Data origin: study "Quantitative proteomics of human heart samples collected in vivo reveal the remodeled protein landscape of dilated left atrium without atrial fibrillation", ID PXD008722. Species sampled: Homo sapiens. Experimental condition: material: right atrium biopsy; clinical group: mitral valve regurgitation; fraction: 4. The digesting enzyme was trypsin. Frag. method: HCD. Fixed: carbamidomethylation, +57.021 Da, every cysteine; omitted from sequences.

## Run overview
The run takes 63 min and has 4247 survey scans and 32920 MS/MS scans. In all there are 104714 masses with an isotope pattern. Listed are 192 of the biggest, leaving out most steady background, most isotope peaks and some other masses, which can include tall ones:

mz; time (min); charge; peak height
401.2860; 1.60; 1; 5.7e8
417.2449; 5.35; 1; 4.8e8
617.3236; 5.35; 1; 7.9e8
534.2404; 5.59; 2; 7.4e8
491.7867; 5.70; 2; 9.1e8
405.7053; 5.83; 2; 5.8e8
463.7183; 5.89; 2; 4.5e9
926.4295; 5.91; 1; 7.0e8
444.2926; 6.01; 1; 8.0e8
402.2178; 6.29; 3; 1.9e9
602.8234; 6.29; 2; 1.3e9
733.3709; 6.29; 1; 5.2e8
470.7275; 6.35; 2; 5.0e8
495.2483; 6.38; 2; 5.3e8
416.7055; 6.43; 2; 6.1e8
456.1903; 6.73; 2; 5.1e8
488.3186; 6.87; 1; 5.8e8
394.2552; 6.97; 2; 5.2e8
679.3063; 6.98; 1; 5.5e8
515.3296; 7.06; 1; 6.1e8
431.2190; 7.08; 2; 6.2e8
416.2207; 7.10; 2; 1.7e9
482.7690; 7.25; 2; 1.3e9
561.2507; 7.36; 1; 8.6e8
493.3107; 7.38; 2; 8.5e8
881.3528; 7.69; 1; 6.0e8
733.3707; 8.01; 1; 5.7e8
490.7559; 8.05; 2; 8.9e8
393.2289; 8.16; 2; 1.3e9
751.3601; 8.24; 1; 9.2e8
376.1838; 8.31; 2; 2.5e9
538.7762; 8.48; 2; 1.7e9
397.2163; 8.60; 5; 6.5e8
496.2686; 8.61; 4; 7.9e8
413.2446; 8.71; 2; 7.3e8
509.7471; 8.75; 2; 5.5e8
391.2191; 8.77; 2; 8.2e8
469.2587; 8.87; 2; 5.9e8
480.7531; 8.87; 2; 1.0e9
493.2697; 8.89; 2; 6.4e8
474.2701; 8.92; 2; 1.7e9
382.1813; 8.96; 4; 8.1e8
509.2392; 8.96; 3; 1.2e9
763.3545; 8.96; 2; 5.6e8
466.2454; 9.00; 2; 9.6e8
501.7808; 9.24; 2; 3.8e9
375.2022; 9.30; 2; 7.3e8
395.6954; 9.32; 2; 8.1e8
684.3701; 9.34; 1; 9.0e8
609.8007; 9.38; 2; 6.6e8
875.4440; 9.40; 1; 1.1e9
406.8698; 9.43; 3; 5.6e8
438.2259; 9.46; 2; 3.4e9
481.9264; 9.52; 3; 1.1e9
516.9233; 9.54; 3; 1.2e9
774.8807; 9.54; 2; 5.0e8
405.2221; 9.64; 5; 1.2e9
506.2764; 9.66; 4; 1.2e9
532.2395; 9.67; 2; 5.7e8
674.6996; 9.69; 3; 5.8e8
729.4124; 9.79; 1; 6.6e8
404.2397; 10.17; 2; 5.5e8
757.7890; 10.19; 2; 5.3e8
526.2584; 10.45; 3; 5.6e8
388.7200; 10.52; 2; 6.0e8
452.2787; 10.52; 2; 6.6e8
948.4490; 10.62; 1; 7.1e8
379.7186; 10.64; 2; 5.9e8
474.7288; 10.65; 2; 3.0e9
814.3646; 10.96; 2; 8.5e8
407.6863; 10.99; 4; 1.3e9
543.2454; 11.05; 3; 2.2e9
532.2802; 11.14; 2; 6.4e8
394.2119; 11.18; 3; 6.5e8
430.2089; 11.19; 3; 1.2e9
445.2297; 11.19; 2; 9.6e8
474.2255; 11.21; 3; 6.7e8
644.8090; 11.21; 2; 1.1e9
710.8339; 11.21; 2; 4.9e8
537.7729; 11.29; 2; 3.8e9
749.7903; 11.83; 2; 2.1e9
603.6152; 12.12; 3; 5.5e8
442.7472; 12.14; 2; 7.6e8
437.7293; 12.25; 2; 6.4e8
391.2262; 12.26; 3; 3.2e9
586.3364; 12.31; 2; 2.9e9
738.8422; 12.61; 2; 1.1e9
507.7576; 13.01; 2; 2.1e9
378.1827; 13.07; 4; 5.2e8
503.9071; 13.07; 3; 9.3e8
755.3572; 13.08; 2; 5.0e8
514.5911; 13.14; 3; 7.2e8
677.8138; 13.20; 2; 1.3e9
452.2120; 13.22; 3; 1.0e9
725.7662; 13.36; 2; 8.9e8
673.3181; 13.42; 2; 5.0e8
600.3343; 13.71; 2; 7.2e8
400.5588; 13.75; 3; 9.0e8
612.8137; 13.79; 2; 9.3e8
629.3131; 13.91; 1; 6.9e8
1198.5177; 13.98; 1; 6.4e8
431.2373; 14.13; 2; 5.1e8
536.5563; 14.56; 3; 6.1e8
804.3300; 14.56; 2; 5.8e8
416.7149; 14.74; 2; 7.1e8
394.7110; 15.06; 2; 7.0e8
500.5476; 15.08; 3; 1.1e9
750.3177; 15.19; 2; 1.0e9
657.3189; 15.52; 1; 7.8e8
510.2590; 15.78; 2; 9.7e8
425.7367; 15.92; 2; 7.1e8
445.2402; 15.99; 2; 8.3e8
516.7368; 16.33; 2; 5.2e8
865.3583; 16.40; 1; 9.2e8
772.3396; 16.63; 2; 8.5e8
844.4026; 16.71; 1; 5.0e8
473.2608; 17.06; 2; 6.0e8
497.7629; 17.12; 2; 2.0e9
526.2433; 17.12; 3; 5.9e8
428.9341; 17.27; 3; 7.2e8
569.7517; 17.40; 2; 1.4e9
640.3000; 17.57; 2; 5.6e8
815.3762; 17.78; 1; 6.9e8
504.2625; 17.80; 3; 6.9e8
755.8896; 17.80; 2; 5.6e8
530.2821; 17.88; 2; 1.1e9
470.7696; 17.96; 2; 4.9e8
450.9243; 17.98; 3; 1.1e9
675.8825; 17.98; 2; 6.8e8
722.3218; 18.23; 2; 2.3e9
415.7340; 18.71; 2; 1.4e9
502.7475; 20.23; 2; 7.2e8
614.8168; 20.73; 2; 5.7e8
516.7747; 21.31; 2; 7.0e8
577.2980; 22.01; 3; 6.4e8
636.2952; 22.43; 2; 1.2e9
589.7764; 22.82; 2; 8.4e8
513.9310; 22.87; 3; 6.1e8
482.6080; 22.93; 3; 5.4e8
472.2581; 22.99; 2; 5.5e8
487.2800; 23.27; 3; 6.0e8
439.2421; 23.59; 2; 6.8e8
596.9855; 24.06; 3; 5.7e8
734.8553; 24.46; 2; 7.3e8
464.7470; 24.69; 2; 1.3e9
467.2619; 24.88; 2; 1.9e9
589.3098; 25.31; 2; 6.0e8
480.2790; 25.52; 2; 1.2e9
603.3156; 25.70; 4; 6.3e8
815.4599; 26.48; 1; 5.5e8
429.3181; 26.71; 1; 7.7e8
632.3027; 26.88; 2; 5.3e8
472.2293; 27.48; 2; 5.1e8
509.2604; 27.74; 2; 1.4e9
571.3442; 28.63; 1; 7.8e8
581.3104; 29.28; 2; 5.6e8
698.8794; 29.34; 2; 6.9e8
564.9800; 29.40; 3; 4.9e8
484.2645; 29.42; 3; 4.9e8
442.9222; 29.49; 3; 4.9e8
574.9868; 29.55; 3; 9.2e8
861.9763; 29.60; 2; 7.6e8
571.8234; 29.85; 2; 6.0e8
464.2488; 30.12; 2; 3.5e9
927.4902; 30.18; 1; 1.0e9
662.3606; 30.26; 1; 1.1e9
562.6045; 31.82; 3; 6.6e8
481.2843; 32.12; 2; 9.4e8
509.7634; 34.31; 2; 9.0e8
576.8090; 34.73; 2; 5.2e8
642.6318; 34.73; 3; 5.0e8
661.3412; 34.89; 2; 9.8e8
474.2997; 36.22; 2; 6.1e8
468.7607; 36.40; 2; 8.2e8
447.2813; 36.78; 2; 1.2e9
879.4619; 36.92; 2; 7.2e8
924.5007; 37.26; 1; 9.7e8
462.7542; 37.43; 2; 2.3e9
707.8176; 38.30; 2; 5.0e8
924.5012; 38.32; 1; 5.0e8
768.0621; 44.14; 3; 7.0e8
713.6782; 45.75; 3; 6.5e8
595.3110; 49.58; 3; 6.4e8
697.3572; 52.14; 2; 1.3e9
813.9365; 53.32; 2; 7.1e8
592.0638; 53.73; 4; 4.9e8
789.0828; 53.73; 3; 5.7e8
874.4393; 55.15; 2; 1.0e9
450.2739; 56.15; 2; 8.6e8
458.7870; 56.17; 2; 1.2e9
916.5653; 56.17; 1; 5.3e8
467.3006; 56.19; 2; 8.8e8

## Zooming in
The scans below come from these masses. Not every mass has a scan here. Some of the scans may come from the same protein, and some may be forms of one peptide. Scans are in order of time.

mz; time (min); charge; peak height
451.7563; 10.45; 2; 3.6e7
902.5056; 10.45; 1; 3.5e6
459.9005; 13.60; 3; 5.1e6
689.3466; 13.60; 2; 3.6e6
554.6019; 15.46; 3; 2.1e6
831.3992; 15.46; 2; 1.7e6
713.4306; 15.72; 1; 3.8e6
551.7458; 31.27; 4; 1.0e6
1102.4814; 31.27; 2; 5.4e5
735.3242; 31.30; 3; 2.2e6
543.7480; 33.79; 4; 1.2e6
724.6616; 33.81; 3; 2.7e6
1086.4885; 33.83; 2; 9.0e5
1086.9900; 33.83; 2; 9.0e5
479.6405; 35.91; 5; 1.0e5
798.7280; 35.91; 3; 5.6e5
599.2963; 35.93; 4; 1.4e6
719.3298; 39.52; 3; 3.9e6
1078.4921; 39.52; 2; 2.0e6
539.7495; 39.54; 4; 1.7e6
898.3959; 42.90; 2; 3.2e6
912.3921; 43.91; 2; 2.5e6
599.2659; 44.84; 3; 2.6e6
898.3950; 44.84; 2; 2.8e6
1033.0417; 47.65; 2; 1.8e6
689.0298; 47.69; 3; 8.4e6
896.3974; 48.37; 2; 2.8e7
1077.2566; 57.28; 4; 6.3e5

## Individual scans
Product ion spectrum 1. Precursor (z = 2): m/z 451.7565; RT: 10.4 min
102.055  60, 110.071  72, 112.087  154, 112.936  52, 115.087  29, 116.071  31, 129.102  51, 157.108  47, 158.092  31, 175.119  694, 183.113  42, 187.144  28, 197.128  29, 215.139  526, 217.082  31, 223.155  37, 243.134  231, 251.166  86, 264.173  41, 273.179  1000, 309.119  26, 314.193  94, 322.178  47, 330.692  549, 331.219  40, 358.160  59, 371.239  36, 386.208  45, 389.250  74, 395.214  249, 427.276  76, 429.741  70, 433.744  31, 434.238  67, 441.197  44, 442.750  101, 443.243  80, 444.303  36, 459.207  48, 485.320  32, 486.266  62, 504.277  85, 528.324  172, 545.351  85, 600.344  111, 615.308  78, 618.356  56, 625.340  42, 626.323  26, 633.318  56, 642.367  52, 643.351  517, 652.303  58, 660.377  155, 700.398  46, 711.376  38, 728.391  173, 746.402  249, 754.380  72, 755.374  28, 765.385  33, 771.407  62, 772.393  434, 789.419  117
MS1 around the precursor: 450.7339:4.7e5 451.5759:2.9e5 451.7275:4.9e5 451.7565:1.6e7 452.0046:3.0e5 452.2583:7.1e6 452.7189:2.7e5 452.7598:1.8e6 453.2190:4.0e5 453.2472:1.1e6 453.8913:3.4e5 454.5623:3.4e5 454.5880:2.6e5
Best candidate: LEDTIRR, 0.95
Assignments: 273.179 (y4^2+); 175.119 (y1); 330.692 (y5^2+); 215.139 (a2); 643.351 (y5-17); 772.393 (y6-17); 395.214 (y6^2+); 243.134 (b2); 728.391 (b6); 528.324 (y4-17); 660.377 (y5); 112.087 (R-17 immonium); 789.419 (y6); 442.750 (precursor-18^2+); 314.193 (y2-17); 545.351 (y4); 443.243 (precursor-17^2+); 427.276 (y3-17); 486.266 (internal DTIR); 771.407 (y6-18); 102.055 (E immonium); 358.160 (b3); 642.367 (y5-18); 459.207 (b4); 322.178 (y5-17^2+); 157.108 (y1-18); 700.398 (a6); 386.208 (y6-18^2+); 441.197 (b4-18); 264.173 (y4-18^2+); 331.219 (y2); 444.303 (y3); 371.239 (internal TIR); 217.082 (internal DT); 158.092 (y1-17)

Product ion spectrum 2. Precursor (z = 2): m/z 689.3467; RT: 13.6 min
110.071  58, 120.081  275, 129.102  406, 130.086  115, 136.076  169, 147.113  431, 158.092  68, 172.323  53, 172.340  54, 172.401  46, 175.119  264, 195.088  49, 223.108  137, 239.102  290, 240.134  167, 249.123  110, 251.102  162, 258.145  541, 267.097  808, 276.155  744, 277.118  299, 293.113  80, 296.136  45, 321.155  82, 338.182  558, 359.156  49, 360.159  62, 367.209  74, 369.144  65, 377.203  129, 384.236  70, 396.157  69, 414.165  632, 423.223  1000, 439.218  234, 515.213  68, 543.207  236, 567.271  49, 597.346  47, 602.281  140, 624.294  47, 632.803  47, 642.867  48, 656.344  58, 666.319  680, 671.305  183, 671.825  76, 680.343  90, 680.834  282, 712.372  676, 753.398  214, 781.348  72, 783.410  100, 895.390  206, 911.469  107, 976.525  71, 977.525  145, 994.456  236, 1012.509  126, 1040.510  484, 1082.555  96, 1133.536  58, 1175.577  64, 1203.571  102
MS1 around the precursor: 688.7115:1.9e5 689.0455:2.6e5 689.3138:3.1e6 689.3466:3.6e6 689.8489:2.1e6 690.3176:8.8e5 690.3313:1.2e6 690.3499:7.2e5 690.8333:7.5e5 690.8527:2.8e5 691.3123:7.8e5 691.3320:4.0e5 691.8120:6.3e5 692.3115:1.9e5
Best candidate: LNRVNDAQEYR, 0.99
Assignments: 666.319 (y5); 712.372 (b6); 338.182 (y2); 1040.510 (b9); 680.834 (precursor-17^2+); 175.119 (y1); 994.456 (y8); 895.390 (y7); 136.076 (Y immonium); 1012.509 (a9); 911.469 (b8); 1203.571 (b10); 783.410 (b7); 680.343 (precursor-18^2+); 321.155 (y2-17); 367.209 (b3-17); 781.348 (y6); 384.236 (b3); 158.092 (y1-17); 1175.577 (a10); 1133.536 (y9-17); 567.271 (y9-17^2+); 597.346 (b5); 624.294 (y10-17^2+); 632.803 (y10^2+)

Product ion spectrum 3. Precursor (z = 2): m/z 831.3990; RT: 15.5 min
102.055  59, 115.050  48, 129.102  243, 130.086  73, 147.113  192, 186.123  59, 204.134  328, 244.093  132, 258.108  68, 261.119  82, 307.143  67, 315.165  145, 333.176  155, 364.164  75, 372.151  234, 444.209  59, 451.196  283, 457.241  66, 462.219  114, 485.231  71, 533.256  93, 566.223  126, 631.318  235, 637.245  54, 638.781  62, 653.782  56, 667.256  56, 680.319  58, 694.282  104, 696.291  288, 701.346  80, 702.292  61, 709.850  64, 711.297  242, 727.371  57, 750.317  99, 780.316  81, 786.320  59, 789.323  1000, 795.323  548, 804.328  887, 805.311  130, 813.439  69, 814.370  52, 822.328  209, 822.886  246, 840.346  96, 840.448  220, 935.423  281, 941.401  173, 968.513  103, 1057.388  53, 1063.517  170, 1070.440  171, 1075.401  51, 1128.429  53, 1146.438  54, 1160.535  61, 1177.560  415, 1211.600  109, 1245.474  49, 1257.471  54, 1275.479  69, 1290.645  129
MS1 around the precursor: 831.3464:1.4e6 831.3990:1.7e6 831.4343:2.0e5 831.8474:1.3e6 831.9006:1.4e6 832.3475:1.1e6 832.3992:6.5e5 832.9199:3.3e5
Best candidate: GGEQINKIQQDSGCK, 0.99
Assignments: 804.328 (y7-18); 1177.560 (y10); 451.196 (y4); 935.423 (y8); 822.886 (precursor-17^2+); 129.102 (y1-18); 372.151 (b4); 840.448 (b8); 147.113 (y1); 1063.517 (y9); 244.093 (b3); 805.311 (y7-17); 1290.645 (y11); 566.223 (y5); 1211.600 (b11); 694.282 (y6); 968.513 (b9); 701.346 (y12-17^2+); 364.164 (y3); 130.086 (y1-17); 485.231 (b5); 258.108 (internal EQ); 307.143 (y2); 457.241 (a5); 709.850 (y12^2+); 1160.535 (y10-17); 102.055 (E immonium); 727.371 (b7); 115.050 (b2)

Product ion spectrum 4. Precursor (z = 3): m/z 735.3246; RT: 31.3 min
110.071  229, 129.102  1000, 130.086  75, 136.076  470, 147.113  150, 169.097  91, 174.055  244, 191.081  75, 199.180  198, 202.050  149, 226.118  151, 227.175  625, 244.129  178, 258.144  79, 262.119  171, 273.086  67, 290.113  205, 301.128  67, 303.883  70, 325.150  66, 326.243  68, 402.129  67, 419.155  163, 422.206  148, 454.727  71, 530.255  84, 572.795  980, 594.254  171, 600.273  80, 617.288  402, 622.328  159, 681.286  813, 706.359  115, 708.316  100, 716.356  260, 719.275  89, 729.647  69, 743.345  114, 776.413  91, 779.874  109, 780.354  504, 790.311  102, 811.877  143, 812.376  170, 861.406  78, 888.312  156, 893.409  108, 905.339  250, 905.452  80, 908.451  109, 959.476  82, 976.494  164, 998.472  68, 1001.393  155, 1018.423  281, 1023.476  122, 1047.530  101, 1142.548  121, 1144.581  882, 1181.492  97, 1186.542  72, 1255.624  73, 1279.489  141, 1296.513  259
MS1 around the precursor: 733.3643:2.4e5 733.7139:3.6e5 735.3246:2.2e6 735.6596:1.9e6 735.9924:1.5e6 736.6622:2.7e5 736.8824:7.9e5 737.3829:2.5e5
Best candidate: W(diox)AEYHADIYDKVSGDM(ox)QK, 0.90
Assignments: 129.102 (y1-18); 681.286 (y6); 780.354 (y7); 136.076 (Y immonium); 617.288 (y6-64); 1018.423 (b8); 716.356 (y7-64); 1296.513 (b10); 905.339 (b7); 110.071 (H immonium); 290.113 (b2); 244.129 (internal DK); 594.254 (y5); 262.119 (a2); 812.376 (y14^2+ M+1); 419.155 (b3); 147.113 (y1); 422.206 (y3); 811.877 (y14^2+); 1023.476 (y9); 743.345 (y13^2+); 908.451 (y8); 779.874 (y14-64^2+); 893.409 (y15^2+); 790.311 (b6); 1181.492 (b9); 719.275 (b5); 530.255 (y5-64); 959.476 (y9-64); 258.144 (y2-17); 861.406 (y15-64^2+); 130.086 (y1-17); 191.081 (a1); 1186.542 (y10); 454.727 (y8^2+); 729.647 (precursor-17^3+); 301.128 (internal YH)

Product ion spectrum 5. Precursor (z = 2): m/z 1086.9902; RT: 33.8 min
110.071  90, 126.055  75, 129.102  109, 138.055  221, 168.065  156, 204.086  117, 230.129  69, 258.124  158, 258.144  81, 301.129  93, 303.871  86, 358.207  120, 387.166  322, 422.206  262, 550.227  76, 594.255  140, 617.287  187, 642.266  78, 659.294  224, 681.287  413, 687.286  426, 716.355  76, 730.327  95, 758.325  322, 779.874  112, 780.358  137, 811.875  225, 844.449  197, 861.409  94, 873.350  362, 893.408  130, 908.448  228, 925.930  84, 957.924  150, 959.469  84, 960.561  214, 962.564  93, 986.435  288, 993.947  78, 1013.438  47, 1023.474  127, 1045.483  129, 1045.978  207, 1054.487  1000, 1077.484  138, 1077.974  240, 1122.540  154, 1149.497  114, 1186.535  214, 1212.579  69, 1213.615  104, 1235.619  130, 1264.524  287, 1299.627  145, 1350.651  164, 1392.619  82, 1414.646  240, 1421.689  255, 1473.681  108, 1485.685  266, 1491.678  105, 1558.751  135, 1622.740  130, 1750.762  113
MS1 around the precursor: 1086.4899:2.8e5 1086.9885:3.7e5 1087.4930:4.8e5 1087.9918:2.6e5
Best candidate: WAEYHADIYDKVSGDM(ox)QK picked at isotope +1, 0.95
Assignments: 1054.487 (precursor-64^2+); 687.286 (b5); 681.287 (y6); 873.350 (b7); 758.325 (b6); 387.166 (b3); 986.435 (b8); 1264.524 (b10); 1485.685 (y13); 422.206 (y3); 1421.689 (y13-64); 1077.974 (precursor-17^2+); 1414.646 (y12); 908.448 (y8); 811.875 (y14^2+); 659.294 (a5); 1186.535 (y10); 844.449 (y8-64); 617.287 (y6-64); 1350.651 (y12-64); 258.124 (b2); 1122.540 (y10-64); 957.924 (y16^2+); 1299.627 (y11); 594.255 (y5); 1077.484 (precursor-18^2+); 780.358 (y7); 1558.751 (y14-64); 1235.619 (y11-64); 893.408 (y15^2+); 1622.740 (y14); 1023.474 (y9); 358.207 (y3-64); 1149.497 (b9); 1750.762 (b15); 779.874 (y14-64^2+); 129.102 (y1-18); 1473.681 (b12-18); 1491.678 (b12); 730.327 (a6); 861.409 (y15-64^2+); 301.129 (internal YH); 110.071 (H immonium); 925.930 (y16-64^2+); 1392.619 (b11); 258.144 (y2-17); 716.355 (y7-64); 550.227 (b4); 230.129 (a2); 1013.438 (b17^2+)

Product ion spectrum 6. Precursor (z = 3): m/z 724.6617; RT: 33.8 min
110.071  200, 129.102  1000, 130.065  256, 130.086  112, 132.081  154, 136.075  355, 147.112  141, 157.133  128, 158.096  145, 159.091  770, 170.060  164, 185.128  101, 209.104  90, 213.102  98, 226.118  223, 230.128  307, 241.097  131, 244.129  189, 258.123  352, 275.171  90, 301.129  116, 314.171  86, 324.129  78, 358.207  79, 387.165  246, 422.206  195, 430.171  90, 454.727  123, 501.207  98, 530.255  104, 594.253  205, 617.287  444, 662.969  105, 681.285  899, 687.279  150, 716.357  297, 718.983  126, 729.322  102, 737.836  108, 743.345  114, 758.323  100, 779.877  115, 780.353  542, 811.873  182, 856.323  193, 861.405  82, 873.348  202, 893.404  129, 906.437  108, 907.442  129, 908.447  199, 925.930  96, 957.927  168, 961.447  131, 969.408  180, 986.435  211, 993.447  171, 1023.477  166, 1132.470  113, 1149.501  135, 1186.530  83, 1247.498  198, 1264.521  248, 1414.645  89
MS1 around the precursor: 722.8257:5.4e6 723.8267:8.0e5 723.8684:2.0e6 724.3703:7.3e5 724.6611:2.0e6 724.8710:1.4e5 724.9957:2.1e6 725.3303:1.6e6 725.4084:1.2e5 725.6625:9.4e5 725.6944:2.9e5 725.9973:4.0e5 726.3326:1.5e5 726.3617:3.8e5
Relative to scan 4, this peptide measures about 31.99 Da lighter. The peaks in common include that scan's y7, y8, y8^2+, y9, y10, y13^2+, y14^2+ and y15^2+. Shifted by that mass: that scan's b2 to 258.123, b3 to 387.165, b6 to 758.323, b7 to 873.348, b8 to 986.435.
Best candidate: WAEYHADIYDKVSGDM(ox)QK, 0.99
Assignments: 129.102 (y1-18); 681.285 (y6); 159.091 (W immonium); 780.353 (y7); 617.287 (y6-64); 136.075 (Y immonium); 258.123 (b2); 230.128 (a2); 716.357 (y7-64); 1264.521 (b10); 387.165 (b3); 986.435 (b8); 594.253 (y5); 873.348 (b7); 110.071 (H immonium); 908.447 (y8); 422.206 (y3); 244.129 (internal DK); 811.873 (y14^2+); 993.447 (y17^2+); 957.927 (y16^2+); 1023.477 (y9); 147.112 (y1); 1149.501 (b9); 961.447 (y17-64^2+); 893.404 (y15^2+); 718.983 (precursor-17^3+); 454.727 (y8^2+); 301.129 (internal YH); 779.877 (y14-64^2+); 743.345 (y13^2+); 130.086 (y1-17); 737.836 (b12-17^2+); 530.255 (y5-64); 758.323 (b6); 501.207 (internal AEYH); 925.930 (y16-64^2+); 430.171 (internal EYH); 209.104 (internal HA); 275.171 (y2); 1414.645 (y12); 1186.530 (y10); 861.405 (y15-64^2+); 358.207 (y3-64); 324.129 (internal HAD)

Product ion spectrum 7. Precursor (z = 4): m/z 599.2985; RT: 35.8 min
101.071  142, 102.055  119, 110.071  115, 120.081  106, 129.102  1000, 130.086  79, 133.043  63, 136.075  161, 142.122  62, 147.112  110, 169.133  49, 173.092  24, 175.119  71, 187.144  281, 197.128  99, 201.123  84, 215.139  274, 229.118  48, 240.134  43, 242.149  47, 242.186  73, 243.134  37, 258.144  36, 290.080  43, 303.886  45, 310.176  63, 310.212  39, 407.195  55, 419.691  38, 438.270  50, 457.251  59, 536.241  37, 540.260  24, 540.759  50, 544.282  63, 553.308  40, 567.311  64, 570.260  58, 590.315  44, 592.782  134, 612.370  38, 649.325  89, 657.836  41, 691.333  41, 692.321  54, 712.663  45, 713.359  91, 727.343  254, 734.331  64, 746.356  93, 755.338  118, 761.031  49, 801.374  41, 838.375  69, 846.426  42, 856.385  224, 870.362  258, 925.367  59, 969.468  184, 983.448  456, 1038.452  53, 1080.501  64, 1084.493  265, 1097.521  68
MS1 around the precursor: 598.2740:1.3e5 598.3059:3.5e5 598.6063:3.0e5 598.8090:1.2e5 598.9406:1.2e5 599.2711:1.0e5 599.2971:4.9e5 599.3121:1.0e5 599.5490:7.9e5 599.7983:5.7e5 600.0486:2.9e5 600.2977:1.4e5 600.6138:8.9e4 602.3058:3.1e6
Best candidate: LKEADEM(ox)HTLLQLECEKYK, 0.99
Assignments: 129.102 (y1-18); 727.343 (y5); 856.385 (y6); 969.468 (y7); 136.075 (Y immonium); 101.071 (Q immonium); 592.782 (b10^2+); 102.055 (E immonium); 110.071 (H immonium); 147.112 (y1); 713.359 (b12^2+); 649.325 (b11^2+); 130.086 (y1-17); 242.186 (b2); 838.375 (y6-18); 1097.521 (y8); 1080.501 (y8-17); 567.311 (y4); 133.043 (C(cam) immonium); 310.176 (y2); 438.270 (y3); 540.759 (y8-17^2+); 761.031 (y18^3+); 419.691 (y6-18^2+); 536.241 (b9^2+); 540.260 (b5-17)

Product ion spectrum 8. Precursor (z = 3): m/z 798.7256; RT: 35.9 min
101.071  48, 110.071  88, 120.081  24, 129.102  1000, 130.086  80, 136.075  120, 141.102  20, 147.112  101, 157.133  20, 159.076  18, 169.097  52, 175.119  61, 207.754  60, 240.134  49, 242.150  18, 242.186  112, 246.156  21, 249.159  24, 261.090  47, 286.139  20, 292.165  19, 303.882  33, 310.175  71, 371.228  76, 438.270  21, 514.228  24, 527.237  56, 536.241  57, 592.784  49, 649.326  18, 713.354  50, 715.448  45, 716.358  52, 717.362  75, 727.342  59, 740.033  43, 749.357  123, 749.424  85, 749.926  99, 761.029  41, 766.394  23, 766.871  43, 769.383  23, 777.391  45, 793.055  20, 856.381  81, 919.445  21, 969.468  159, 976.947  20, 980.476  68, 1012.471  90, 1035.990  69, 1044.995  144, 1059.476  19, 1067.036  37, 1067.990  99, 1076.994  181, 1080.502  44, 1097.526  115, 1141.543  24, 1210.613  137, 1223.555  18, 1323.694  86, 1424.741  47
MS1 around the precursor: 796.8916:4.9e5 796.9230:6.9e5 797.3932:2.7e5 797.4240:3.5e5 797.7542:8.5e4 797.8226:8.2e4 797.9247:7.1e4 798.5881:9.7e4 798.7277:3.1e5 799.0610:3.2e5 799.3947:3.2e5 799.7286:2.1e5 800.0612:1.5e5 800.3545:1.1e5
Same neutral mass as scan 7, in a different charge state and at about the same time. Shared peaks include scan 7's y1, y2, y3, y5, y6, y7, y8 and y18^3+.
Best candidate: LKEADEM(ox)HTLLQLECEKYK, 0.99
Assignments: 129.102 (y1-18); 1076.994 (y17^2+); 969.468 (y7); 1044.995 (y17-64^2+); 1210.613 (y9); 136.075 (Y immonium); 1097.526 (y8); 242.186 (b2); 147.112 (y1); 1067.990 (y17-18^2+); 1012.471 (y16^2+); 110.071 (H immonium); 1323.694 (y10); 856.381 (y6); 130.086 (y1-17); 371.228 (b3); 310.175 (y2); 980.476 (y16-64^2+); 727.342 (y5); 536.241 (b9^2+); 527.237 (b9-18^2+); 713.354 (b12^2+); 592.784 (b10^2+); 101.071 (Q immonium); 1424.741 (y11); 777.391 (precursor-64^3+); 1080.502 (y8-17); 761.029 (y18^3+); 438.270 (y3); 919.445 (y14^2+); 793.055 (precursor-17^3+); 976.947 (y15^2+); 292.165 (y2-18); 242.150 (internal LQ); 649.326 (b11^2+)

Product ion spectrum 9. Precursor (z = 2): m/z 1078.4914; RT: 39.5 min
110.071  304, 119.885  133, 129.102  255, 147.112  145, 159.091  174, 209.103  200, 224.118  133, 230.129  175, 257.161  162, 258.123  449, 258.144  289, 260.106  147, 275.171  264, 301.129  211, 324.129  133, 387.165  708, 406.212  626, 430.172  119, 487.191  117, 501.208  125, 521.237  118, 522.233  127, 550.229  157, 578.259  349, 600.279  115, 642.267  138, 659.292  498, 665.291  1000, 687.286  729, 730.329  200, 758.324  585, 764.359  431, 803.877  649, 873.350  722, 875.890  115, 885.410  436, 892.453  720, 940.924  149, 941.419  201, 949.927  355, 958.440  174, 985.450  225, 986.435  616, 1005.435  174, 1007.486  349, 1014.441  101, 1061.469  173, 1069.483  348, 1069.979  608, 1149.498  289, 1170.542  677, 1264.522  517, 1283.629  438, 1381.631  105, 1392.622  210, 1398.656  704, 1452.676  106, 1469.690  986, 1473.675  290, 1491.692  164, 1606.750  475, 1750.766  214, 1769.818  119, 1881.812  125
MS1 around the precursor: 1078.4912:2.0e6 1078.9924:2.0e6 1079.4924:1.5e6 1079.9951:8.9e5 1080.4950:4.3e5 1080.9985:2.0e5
Relative to scan 6, this peptide measures about 16.00 Da lighter. Shared peaks include that scan's b3, b6, b7, b8, b9, b10, y1 and y2. Moved by the same mass: scan 6's y3 to 406.212, y5 to 578.259, y6 to 665.291, y7 to 764.359, y8 to 892.453.
Best candidate: WAEYHADIYDKVSGDMQK, 0.99
Assignments: 665.291 (y6); 1469.690 (y13); 687.286 (b5); 873.350 (b7); 892.453 (y8); 387.165 (b3); 1398.656 (y12); 1170.542 (y10); 803.877 (y14^2+); 406.212 (y3); 986.435 (b8); 1069.979 (precursor-17^2+); 758.324 (b6); 1264.522 (b10); 659.292 (a5); 1606.750 (y14); 258.123 (b2); 1283.629 (y11); 885.410 (y15^2+); 764.359 (y7); 949.927 (y16^2+); 1007.486 (y9); 578.259 (y5); 1069.483 (precursor-18^2+); 110.071 (H immonium); 1473.675 (b12-18); 258.144 (y2-17); 1149.498 (b9); 275.171 (y2); 129.102 (y1-18); 985.450 (y17^2+); 1750.766 (b15); 301.129 (internal YH); 1392.622 (b11); 941.419 (y16-18^2+ M+1); 730.329 (a6); 209.103 (internal HA); 230.129 (a2); 958.440 (a8); 159.091 (W immonium); 1005.435 (b17^2+); 1491.692 (b12); 257.161 (y2-18); 550.229 (b4); 940.924 (y16-18^2+); 260.106 (internal MQ); 147.112 (y1); 324.129 (internal HAD); 522.233 (a4); 501.208 (internal AEYH); 1881.812 (b16); 1769.818 (y15); 430.172 (internal EYH); 521.237 (y4); 487.191 (internal YHAD); 875.890 (b15^2+); 1452.676 (y13-17); 1381.631 (y12-17)

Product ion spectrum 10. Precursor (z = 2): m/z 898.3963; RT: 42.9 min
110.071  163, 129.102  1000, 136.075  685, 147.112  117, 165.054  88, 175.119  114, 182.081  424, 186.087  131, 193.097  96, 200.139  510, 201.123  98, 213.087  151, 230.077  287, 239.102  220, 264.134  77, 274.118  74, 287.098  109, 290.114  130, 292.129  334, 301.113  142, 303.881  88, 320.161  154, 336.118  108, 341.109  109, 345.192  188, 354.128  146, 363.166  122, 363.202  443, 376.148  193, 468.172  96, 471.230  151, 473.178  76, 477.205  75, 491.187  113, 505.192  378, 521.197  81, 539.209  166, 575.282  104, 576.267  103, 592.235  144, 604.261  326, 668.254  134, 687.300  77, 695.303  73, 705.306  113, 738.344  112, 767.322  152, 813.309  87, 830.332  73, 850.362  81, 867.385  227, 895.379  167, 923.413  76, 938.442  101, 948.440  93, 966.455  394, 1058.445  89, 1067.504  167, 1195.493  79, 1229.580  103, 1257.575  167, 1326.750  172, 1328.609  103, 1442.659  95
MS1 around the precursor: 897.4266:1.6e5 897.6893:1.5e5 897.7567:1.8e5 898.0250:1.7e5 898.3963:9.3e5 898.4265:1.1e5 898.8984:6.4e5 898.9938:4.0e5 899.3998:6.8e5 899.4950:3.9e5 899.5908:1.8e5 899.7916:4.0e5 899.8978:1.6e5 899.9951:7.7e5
Best candidate: AKYPDYEVTW(kyn)ANDGY, 0.90
Assignments: 136.075 (Y immonium); 200.139 (b2); 363.202 (b3); 182.081 (y1); 966.455 (b8); 505.192 (internal PDYE); 292.129 (internal TW(kyn)); 604.261 (internal PDYEV); 230.077 (internal ND); 867.385 (b7); 239.102 (y2); 376.148 (internal YPD); 345.192 (b3-18); 1257.575 (b10); 1067.504 (b9); 539.209 (y5); 213.087 (internal PD); 354.128 (y3); 301.113 (internal AND); 186.087 (internal AN); 363.166 (internal TW(kyn)A); 491.187 (internal W(kyn)AND); 705.306 (internal PDYEVT); 738.344 (b6); 287.098 (internal NDG); 336.118 (y3-18); 575.282 (b5); 1328.609 (b11); 1229.580 (a10); 201.123 (internal VT); 468.172 (y4); 1442.659 (b12); 948.440 (b8-18); 1058.445 (y9); 813.309 (y7-17); 850.362 (b7-17); 521.197 (y5-18); 264.134 (internal TW(kyn)-28); 477.205 (internal TW(kyn)AN); 274.118 (internal TW(kyn)-18); 830.332 (y7)

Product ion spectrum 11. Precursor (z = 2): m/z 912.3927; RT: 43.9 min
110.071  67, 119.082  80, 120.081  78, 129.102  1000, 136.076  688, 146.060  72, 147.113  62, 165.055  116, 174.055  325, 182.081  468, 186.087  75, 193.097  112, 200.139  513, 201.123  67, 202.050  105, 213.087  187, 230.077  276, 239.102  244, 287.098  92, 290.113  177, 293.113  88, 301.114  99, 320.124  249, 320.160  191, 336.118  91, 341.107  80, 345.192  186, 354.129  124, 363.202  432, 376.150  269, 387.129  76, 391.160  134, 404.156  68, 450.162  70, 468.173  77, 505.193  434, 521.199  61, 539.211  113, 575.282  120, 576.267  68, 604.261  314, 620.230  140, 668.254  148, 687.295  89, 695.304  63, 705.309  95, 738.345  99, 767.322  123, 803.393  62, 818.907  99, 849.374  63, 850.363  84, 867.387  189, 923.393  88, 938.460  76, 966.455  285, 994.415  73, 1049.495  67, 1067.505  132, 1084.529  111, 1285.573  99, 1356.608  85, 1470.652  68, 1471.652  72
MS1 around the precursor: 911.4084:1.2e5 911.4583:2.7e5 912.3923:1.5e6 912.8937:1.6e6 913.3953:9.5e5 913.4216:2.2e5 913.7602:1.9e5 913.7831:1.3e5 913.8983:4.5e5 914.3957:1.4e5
Relative to scan 10, this peptide measures about 27.99 Da heavier. Shared peaks include scan 10's b7, b8, b9, y1, y2, y3, y4 and y5. Shifted by that mass: that scan's b10 to 1285.573, b11 to 1356.608, b12 to 1470.652.
Best candidate: AKYPDYEVTW(diox)ANDGY, 0.90
Assignments: 136.076 (Y immonium); 200.139 (b2); 182.081 (y1); 505.193 (internal PDYE); 363.202 (b3); 604.261 (internal PDYEV); 966.455 (b8); 230.077 (internal ND); 376.150 (internal YPD); 320.124 (internal TW(diox)); 239.102 (y2); 867.387 (b7); 213.087 (internal PD); 345.192 (b3-18); 290.113 (internal W(diox)A); 391.160 (internal TW(diox)A); 1067.505 (b9); 354.129 (y3); 575.282 (b5); 539.211 (y5); 1285.573 (b10); 301.114 (internal AND); 738.345 (b6); 705.309 (internal PDYEVT); 287.098 (internal NDG); 336.118 (y3-18); 293.113 (internal YE); 1356.608 (b11); 850.363 (b7-17); 468.173 (y4); 938.460 (a8); 186.087 (internal AN); 1471.652 (b12 M+1); 450.162 (y4-18); 404.156 (internal W(diox)AN); 1470.652 (b12); 201.123 (internal VT); 1049.495 (b9-18); 849.374 (b7-18); 521.199 (y5-18)

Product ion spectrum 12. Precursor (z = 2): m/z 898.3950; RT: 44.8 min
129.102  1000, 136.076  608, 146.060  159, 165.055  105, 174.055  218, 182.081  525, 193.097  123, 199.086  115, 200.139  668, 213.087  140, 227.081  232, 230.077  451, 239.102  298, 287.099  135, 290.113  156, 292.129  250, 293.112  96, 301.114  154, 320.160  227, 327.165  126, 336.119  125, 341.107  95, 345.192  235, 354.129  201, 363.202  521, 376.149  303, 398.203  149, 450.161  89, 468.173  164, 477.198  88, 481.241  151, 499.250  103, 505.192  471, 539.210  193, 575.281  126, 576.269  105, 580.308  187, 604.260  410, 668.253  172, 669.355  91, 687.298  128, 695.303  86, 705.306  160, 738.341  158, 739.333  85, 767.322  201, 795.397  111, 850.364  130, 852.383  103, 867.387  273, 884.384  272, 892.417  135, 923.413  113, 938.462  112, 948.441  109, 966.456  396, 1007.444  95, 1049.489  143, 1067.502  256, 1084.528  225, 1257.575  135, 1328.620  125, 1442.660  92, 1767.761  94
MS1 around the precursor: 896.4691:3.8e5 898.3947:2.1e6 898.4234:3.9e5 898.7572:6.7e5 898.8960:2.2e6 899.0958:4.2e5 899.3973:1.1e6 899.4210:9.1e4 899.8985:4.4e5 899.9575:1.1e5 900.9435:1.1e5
The same precursor as scan 10, but 2 min later. Recurring here: that scan's b10, b11, b12, y1, y2, y3, y4 and y5.
Best candidate: AKYPDYEVTW(kyn)ANDGY, 0.90
Assignments: 200.139 (b2); 136.076 (Y immonium); 182.081 (y1); 363.202 (b3); 505.192 (internal PDYE); 230.077 (internal ND); 604.260 (internal PDYEV); 966.456 (b8); 376.149 (internal YPD); 239.102 (y2); 867.387 (b7); 1067.502 (b9); 292.129 (internal TW(kyn)); 345.192 (b3-18); 354.129 (y3); 539.210 (y5); 468.173 (y4); 705.306 (internal PDYEVT); 738.341 (b6); 301.114 (internal AND); 1049.489 (b9-18); 213.087 (internal PD); 287.099 (internal NDG); 1257.575 (b10); 850.364 (b7-17); 575.281 (b5); 336.119 (y3-18); 1328.620 (b11); 938.462 (a8); 948.441 (b8-18); 293.112 (internal YE); 1442.660 (b12); 450.161 (y4-18)

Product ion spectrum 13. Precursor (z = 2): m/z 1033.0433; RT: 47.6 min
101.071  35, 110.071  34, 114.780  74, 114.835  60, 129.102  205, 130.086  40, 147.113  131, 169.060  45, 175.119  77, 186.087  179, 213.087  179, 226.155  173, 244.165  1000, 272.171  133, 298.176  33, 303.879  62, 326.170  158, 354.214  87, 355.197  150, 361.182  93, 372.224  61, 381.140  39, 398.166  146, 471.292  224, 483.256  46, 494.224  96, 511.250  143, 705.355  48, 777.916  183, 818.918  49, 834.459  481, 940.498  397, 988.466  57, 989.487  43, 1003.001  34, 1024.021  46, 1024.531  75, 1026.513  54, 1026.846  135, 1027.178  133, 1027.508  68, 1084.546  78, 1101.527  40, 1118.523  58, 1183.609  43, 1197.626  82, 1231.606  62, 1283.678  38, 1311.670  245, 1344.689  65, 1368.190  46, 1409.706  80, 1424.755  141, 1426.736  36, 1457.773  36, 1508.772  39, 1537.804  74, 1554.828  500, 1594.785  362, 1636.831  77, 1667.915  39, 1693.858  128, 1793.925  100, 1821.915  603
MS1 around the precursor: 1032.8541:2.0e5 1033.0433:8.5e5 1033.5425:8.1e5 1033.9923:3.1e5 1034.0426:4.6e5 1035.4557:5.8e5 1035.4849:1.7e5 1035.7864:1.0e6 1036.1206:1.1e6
Best candidate: ANPDLPILIRECSDVQPK, 0.99
Assignments: 244.165 (y2); 1821.915 (b16); 1554.828 (y13); 940.498 (y16^2+); 1594.785 (b14); 471.292 (y4); 129.102 (y1-18); 777.916 (y13^2+); 213.087 (internal PD); 186.087 (b2); 226.155 (y2-18); 326.170 (internal PDL); 355.197 (y3-17); 398.166 (b4); 511.250 (b5); 147.113 (y1); 1693.858 (b15); 1793.925 (a16); 494.224 (b5-17); 354.214 (y3-18); 1024.531 (precursor-17^2+); 1537.804 (y13-17); 1344.689 (y11); 1231.606 (y10); 372.224 (y3); 1118.523 (y9); 483.256 (a5); 169.060 (b2-17); 130.086 (y1-17); 1667.915 (y14); 381.140 (b4-17); 1457.773 (y12); 101.071 (Q immonium)

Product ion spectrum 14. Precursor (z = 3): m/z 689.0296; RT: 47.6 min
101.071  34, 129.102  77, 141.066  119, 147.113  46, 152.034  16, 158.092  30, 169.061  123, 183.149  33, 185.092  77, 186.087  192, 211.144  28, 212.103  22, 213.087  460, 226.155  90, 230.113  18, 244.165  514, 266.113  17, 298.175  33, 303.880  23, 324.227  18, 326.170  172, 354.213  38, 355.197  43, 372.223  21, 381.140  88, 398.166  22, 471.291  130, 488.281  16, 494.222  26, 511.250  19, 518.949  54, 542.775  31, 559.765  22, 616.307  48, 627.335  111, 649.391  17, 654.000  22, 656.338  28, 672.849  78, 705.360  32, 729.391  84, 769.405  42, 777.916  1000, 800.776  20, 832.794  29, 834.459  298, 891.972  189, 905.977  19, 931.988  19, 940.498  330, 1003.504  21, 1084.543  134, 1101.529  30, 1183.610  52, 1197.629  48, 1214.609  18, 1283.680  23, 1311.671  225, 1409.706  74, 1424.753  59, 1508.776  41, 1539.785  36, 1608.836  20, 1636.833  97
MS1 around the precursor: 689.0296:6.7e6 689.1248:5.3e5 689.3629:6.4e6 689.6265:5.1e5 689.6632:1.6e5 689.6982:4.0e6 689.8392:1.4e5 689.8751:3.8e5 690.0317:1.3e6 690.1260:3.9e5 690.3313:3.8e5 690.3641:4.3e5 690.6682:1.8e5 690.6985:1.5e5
Same neutral mass as scan 13, in a different charge state and at about the same time. Recurring here: that scan's b4, b5, y1, y2, y3, y4, y13^2+ and y16^2+.
Best candidate: ANPDLPILIRECSDVQPK, 0.99
Assignments: 777.916 (y13^2+); 244.165 (y2); 213.087 (internal PD); 940.498 (y16^2+); 186.087 (b2); 891.972 (y15^2+); 326.170 (internal PDL); 471.291 (y4); 169.061 (b2-17); 627.335 (y16^3+); 226.155 (y2-18); 381.140 (b4-17); 729.391 (y12^2+); 672.849 (y11^2+); 129.102 (y1-18); 185.092 (internal PD-28); 616.307 (y10^2+); 147.113 (y1); 355.197 (y3-17); 769.405 (y13-17^2+); 354.213 (y3-18); 101.071 (Q immonium); 183.149 (internal LP-28); 158.092 (a2); 211.144 (internal LP); 494.222 (b5-17); 212.103 (internal NP); 398.166 (b4); 559.765 (y9^2+); 372.223 (y3); 511.250 (b5); 931.988 (y16-17^2+); 324.227 (internal LPI); 266.113 (b3-17); 649.391 (internal PDLPIL)

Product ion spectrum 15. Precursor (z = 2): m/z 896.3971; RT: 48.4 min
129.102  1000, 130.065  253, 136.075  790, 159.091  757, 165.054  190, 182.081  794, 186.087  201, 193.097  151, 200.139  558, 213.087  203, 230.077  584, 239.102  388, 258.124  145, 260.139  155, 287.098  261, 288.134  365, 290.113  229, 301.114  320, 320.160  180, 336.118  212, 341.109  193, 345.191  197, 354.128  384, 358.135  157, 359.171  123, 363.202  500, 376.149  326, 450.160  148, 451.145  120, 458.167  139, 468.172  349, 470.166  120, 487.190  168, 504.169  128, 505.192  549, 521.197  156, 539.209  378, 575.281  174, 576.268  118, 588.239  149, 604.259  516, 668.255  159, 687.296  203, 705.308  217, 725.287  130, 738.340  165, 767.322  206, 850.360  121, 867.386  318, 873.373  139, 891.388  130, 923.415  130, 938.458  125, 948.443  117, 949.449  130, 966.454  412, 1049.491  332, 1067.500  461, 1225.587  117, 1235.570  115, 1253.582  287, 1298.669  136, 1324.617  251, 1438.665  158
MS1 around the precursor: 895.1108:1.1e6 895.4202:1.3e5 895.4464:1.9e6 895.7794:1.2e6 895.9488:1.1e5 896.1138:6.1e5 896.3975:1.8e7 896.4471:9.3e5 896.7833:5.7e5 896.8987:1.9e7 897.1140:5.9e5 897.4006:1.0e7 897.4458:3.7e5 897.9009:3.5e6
Compared with scan 12, the neutral mass is about 4.00 Da lighter. The peaks in common include that scan's b7, b8, b9, y1, y2, y3, y4 and y5. Moved by the same mass: scan 12's b10 to 1253.582, b11 to 1324.617, b12 to 1438.665.
Best candidate: AKYPDYEVTWANDGY, 0.99
Assignments: 182.081 (y1); 136.075 (Y immonium); 159.091 (W immonium); 230.077 (internal ND); 200.139 (b2); 505.192 (internal PDYE); 604.259 (internal PDYEV); 363.202 (b3); 1067.500 (b9); 966.454 (b8); 239.102 (y2); 354.128 (y3); 539.209 (y5); 288.134 (internal TW); 468.172 (y4); 1049.491 (b9-18); 376.149 (internal YPD); 301.114 (internal AND); 867.386 (b7); 1253.582 (b10); 287.098 (internal NDG); 1324.617 (b11); 705.308 (internal PDYEVT); 336.118 (y3-18); 213.087 (internal PD); 186.087 (internal AN); 345.191 (b3-18); 575.281 (b5); 487.190 (internal WAND); 738.340 (b6); 1438.665 (b12); 358.135 (internal ANDG); 521.197 (y5-18); 260.139 (internal TW-28); 450.160 (y4-18); 258.124 (internal WA); 725.287 (y6); 949.449 (b8-18 M+1); 938.458 (a8); 359.171 (internal TWA); 850.360 (b7-17); 451.145 (y4-17); 1225.587 (a10); 948.443 (b8-18); 1235.570 (b10-18)

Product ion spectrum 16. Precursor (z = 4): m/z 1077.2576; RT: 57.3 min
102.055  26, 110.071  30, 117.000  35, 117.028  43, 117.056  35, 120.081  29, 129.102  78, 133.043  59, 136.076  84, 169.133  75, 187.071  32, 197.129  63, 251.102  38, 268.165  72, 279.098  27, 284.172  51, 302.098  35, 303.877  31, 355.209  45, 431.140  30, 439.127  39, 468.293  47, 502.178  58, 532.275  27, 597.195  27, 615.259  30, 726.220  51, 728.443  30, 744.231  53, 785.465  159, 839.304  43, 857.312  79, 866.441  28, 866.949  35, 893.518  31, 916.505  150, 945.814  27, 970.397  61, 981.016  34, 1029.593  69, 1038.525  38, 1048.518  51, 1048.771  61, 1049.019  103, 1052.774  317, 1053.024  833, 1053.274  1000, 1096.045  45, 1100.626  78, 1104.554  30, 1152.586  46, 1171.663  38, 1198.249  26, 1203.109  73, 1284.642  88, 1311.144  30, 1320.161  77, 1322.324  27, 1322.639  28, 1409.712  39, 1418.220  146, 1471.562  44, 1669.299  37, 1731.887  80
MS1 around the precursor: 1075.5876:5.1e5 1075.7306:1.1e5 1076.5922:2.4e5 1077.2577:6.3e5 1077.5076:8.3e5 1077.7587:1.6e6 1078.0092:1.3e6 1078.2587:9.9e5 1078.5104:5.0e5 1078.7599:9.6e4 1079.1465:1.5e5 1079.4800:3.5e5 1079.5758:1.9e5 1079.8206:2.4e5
Best candidate: DYCGTM(ox)IIDGEEAPVAYTLDDTKPEGNYAAIMGFILAHK, 0.99
Assignments: 785.465 (y7); 916.505 (y8); 1418.220 (y26^2+); 1284.642 (y23^2+); 136.076 (Y immonium); 1731.887 (y16); 857.312 (b7); 1100.626 (y10); 129.102 (y1-18); 1320.161 (y24^2+); 1203.109 (y22^2+); 268.165 (internal APV); 1029.593 (y9); 970.397 (b8); 133.043 (C(cam) immonium); 744.231 (b6); 726.220 (b6-18); 284.172 (y2); 468.293 (y4); 1152.586 (y21^2+); 1096.045 (y20^2+); 355.209 (y3); 1471.562 (b13); 839.304 (b7-18); 439.127 (b3); 1409.712 (y26-17^2+); 1038.525 (y19^2+); 251.102 (a2); 1171.663 (y11); 866.949 (y16^2+ M+1); 302.098 (internal DGE); 981.016 (y18^2+); 431.140 (internal DGEE); 728.443 (y6); 110.071 (H immonium); 1311.144 (y24-18^2+); 120.081 (F immonium); 866.441 (y16^2+); 597.195 (b5); 532.275 (internal PVAYT); 279.098 (b2); 945.814 (y26^3+); 102.055 (E immonium)

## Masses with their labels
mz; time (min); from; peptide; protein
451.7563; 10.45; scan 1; LEDTIRR; CPT2 (or a close relative)
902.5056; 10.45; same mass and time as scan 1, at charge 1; LEDTIRR; CPT2 (or a close relative)
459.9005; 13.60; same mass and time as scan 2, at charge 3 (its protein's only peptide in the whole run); LNRVNDAQEYR; FETUB (rests on one peptide)
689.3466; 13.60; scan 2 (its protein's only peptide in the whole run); LNRVNDAQEYR; FETUB (rests on one peptide)
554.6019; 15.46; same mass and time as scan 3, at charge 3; GGEQINKIQQDSGCK; KHSRP
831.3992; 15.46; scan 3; GGEQINKIQQDSGCK; KHSRP
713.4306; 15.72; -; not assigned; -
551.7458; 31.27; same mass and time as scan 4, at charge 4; W(diox)AEYHADIYDKVSGDM(ox)QK; PHPT1
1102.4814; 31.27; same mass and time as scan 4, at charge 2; W(diox)AEYHADIYDKVSGDM(ox)QK; PHPT1
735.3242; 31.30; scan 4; W(diox)AEYHADIYDKVSGDM(ox)QK; PHPT1
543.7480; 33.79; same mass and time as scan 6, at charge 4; WAEYHADIYDKVSGDM(ox)QK; PHPT1
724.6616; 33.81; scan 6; WAEYHADIYDKVSGDM(ox)QK; PHPT1
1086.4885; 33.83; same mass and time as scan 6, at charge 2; WAEYHADIYDKVSGDM(ox)QK; PHPT1
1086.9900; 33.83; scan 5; WAEYHADIYDKVSGDM(ox)QK picked at isotope +1; PHPT1
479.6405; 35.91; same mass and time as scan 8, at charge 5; LKEADEM(ox)HTLLQLECEKYK; KTN1
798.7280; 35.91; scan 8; LKEADEM(ox)HTLLQLECEKYK; KTN1
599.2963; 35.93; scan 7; LKEADEM(ox)HTLLQLECEKYK; KTN1
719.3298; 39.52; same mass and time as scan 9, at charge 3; WAEYHADIYDKVSGDMQK; PHPT1
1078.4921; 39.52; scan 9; WAEYHADIYDKVSGDMQK; PHPT1
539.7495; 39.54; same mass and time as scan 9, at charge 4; WAEYHADIYDKVSGDMQK; PHPT1
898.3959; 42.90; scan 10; AKYPDYEVTW(kyn)ANDGY; PHPT1
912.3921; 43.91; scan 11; AKYPDYEVTW(diox)ANDGY; PHPT1
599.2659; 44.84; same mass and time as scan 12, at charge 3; AKYPDYEVTW(kyn)ANDGY; PHPT1
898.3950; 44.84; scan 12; AKYPDYEVTW(kyn)ANDGY; PHPT1
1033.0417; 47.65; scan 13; ANPDLPILIRECSDVQPK; NDUFA2
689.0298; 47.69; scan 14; ANPDLPILIRECSDVQPK; NDUFA2
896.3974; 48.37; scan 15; AKYPDYEVTWANDGY; PHPT1
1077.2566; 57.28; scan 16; DYCGTM(ox)IIDGEEAPVAYTLDDTKPEGNYAAIMGFILAHK; MAOB

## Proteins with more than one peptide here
- Scans 4, 5, 6, 9, 10, 11, 12 and 15: 2 peptides of 14 kDa phosphohistidine phosphatase (PHPT1, Q9NRX4). These scans cover residues 49-66 and 111-125 of its 125 residues.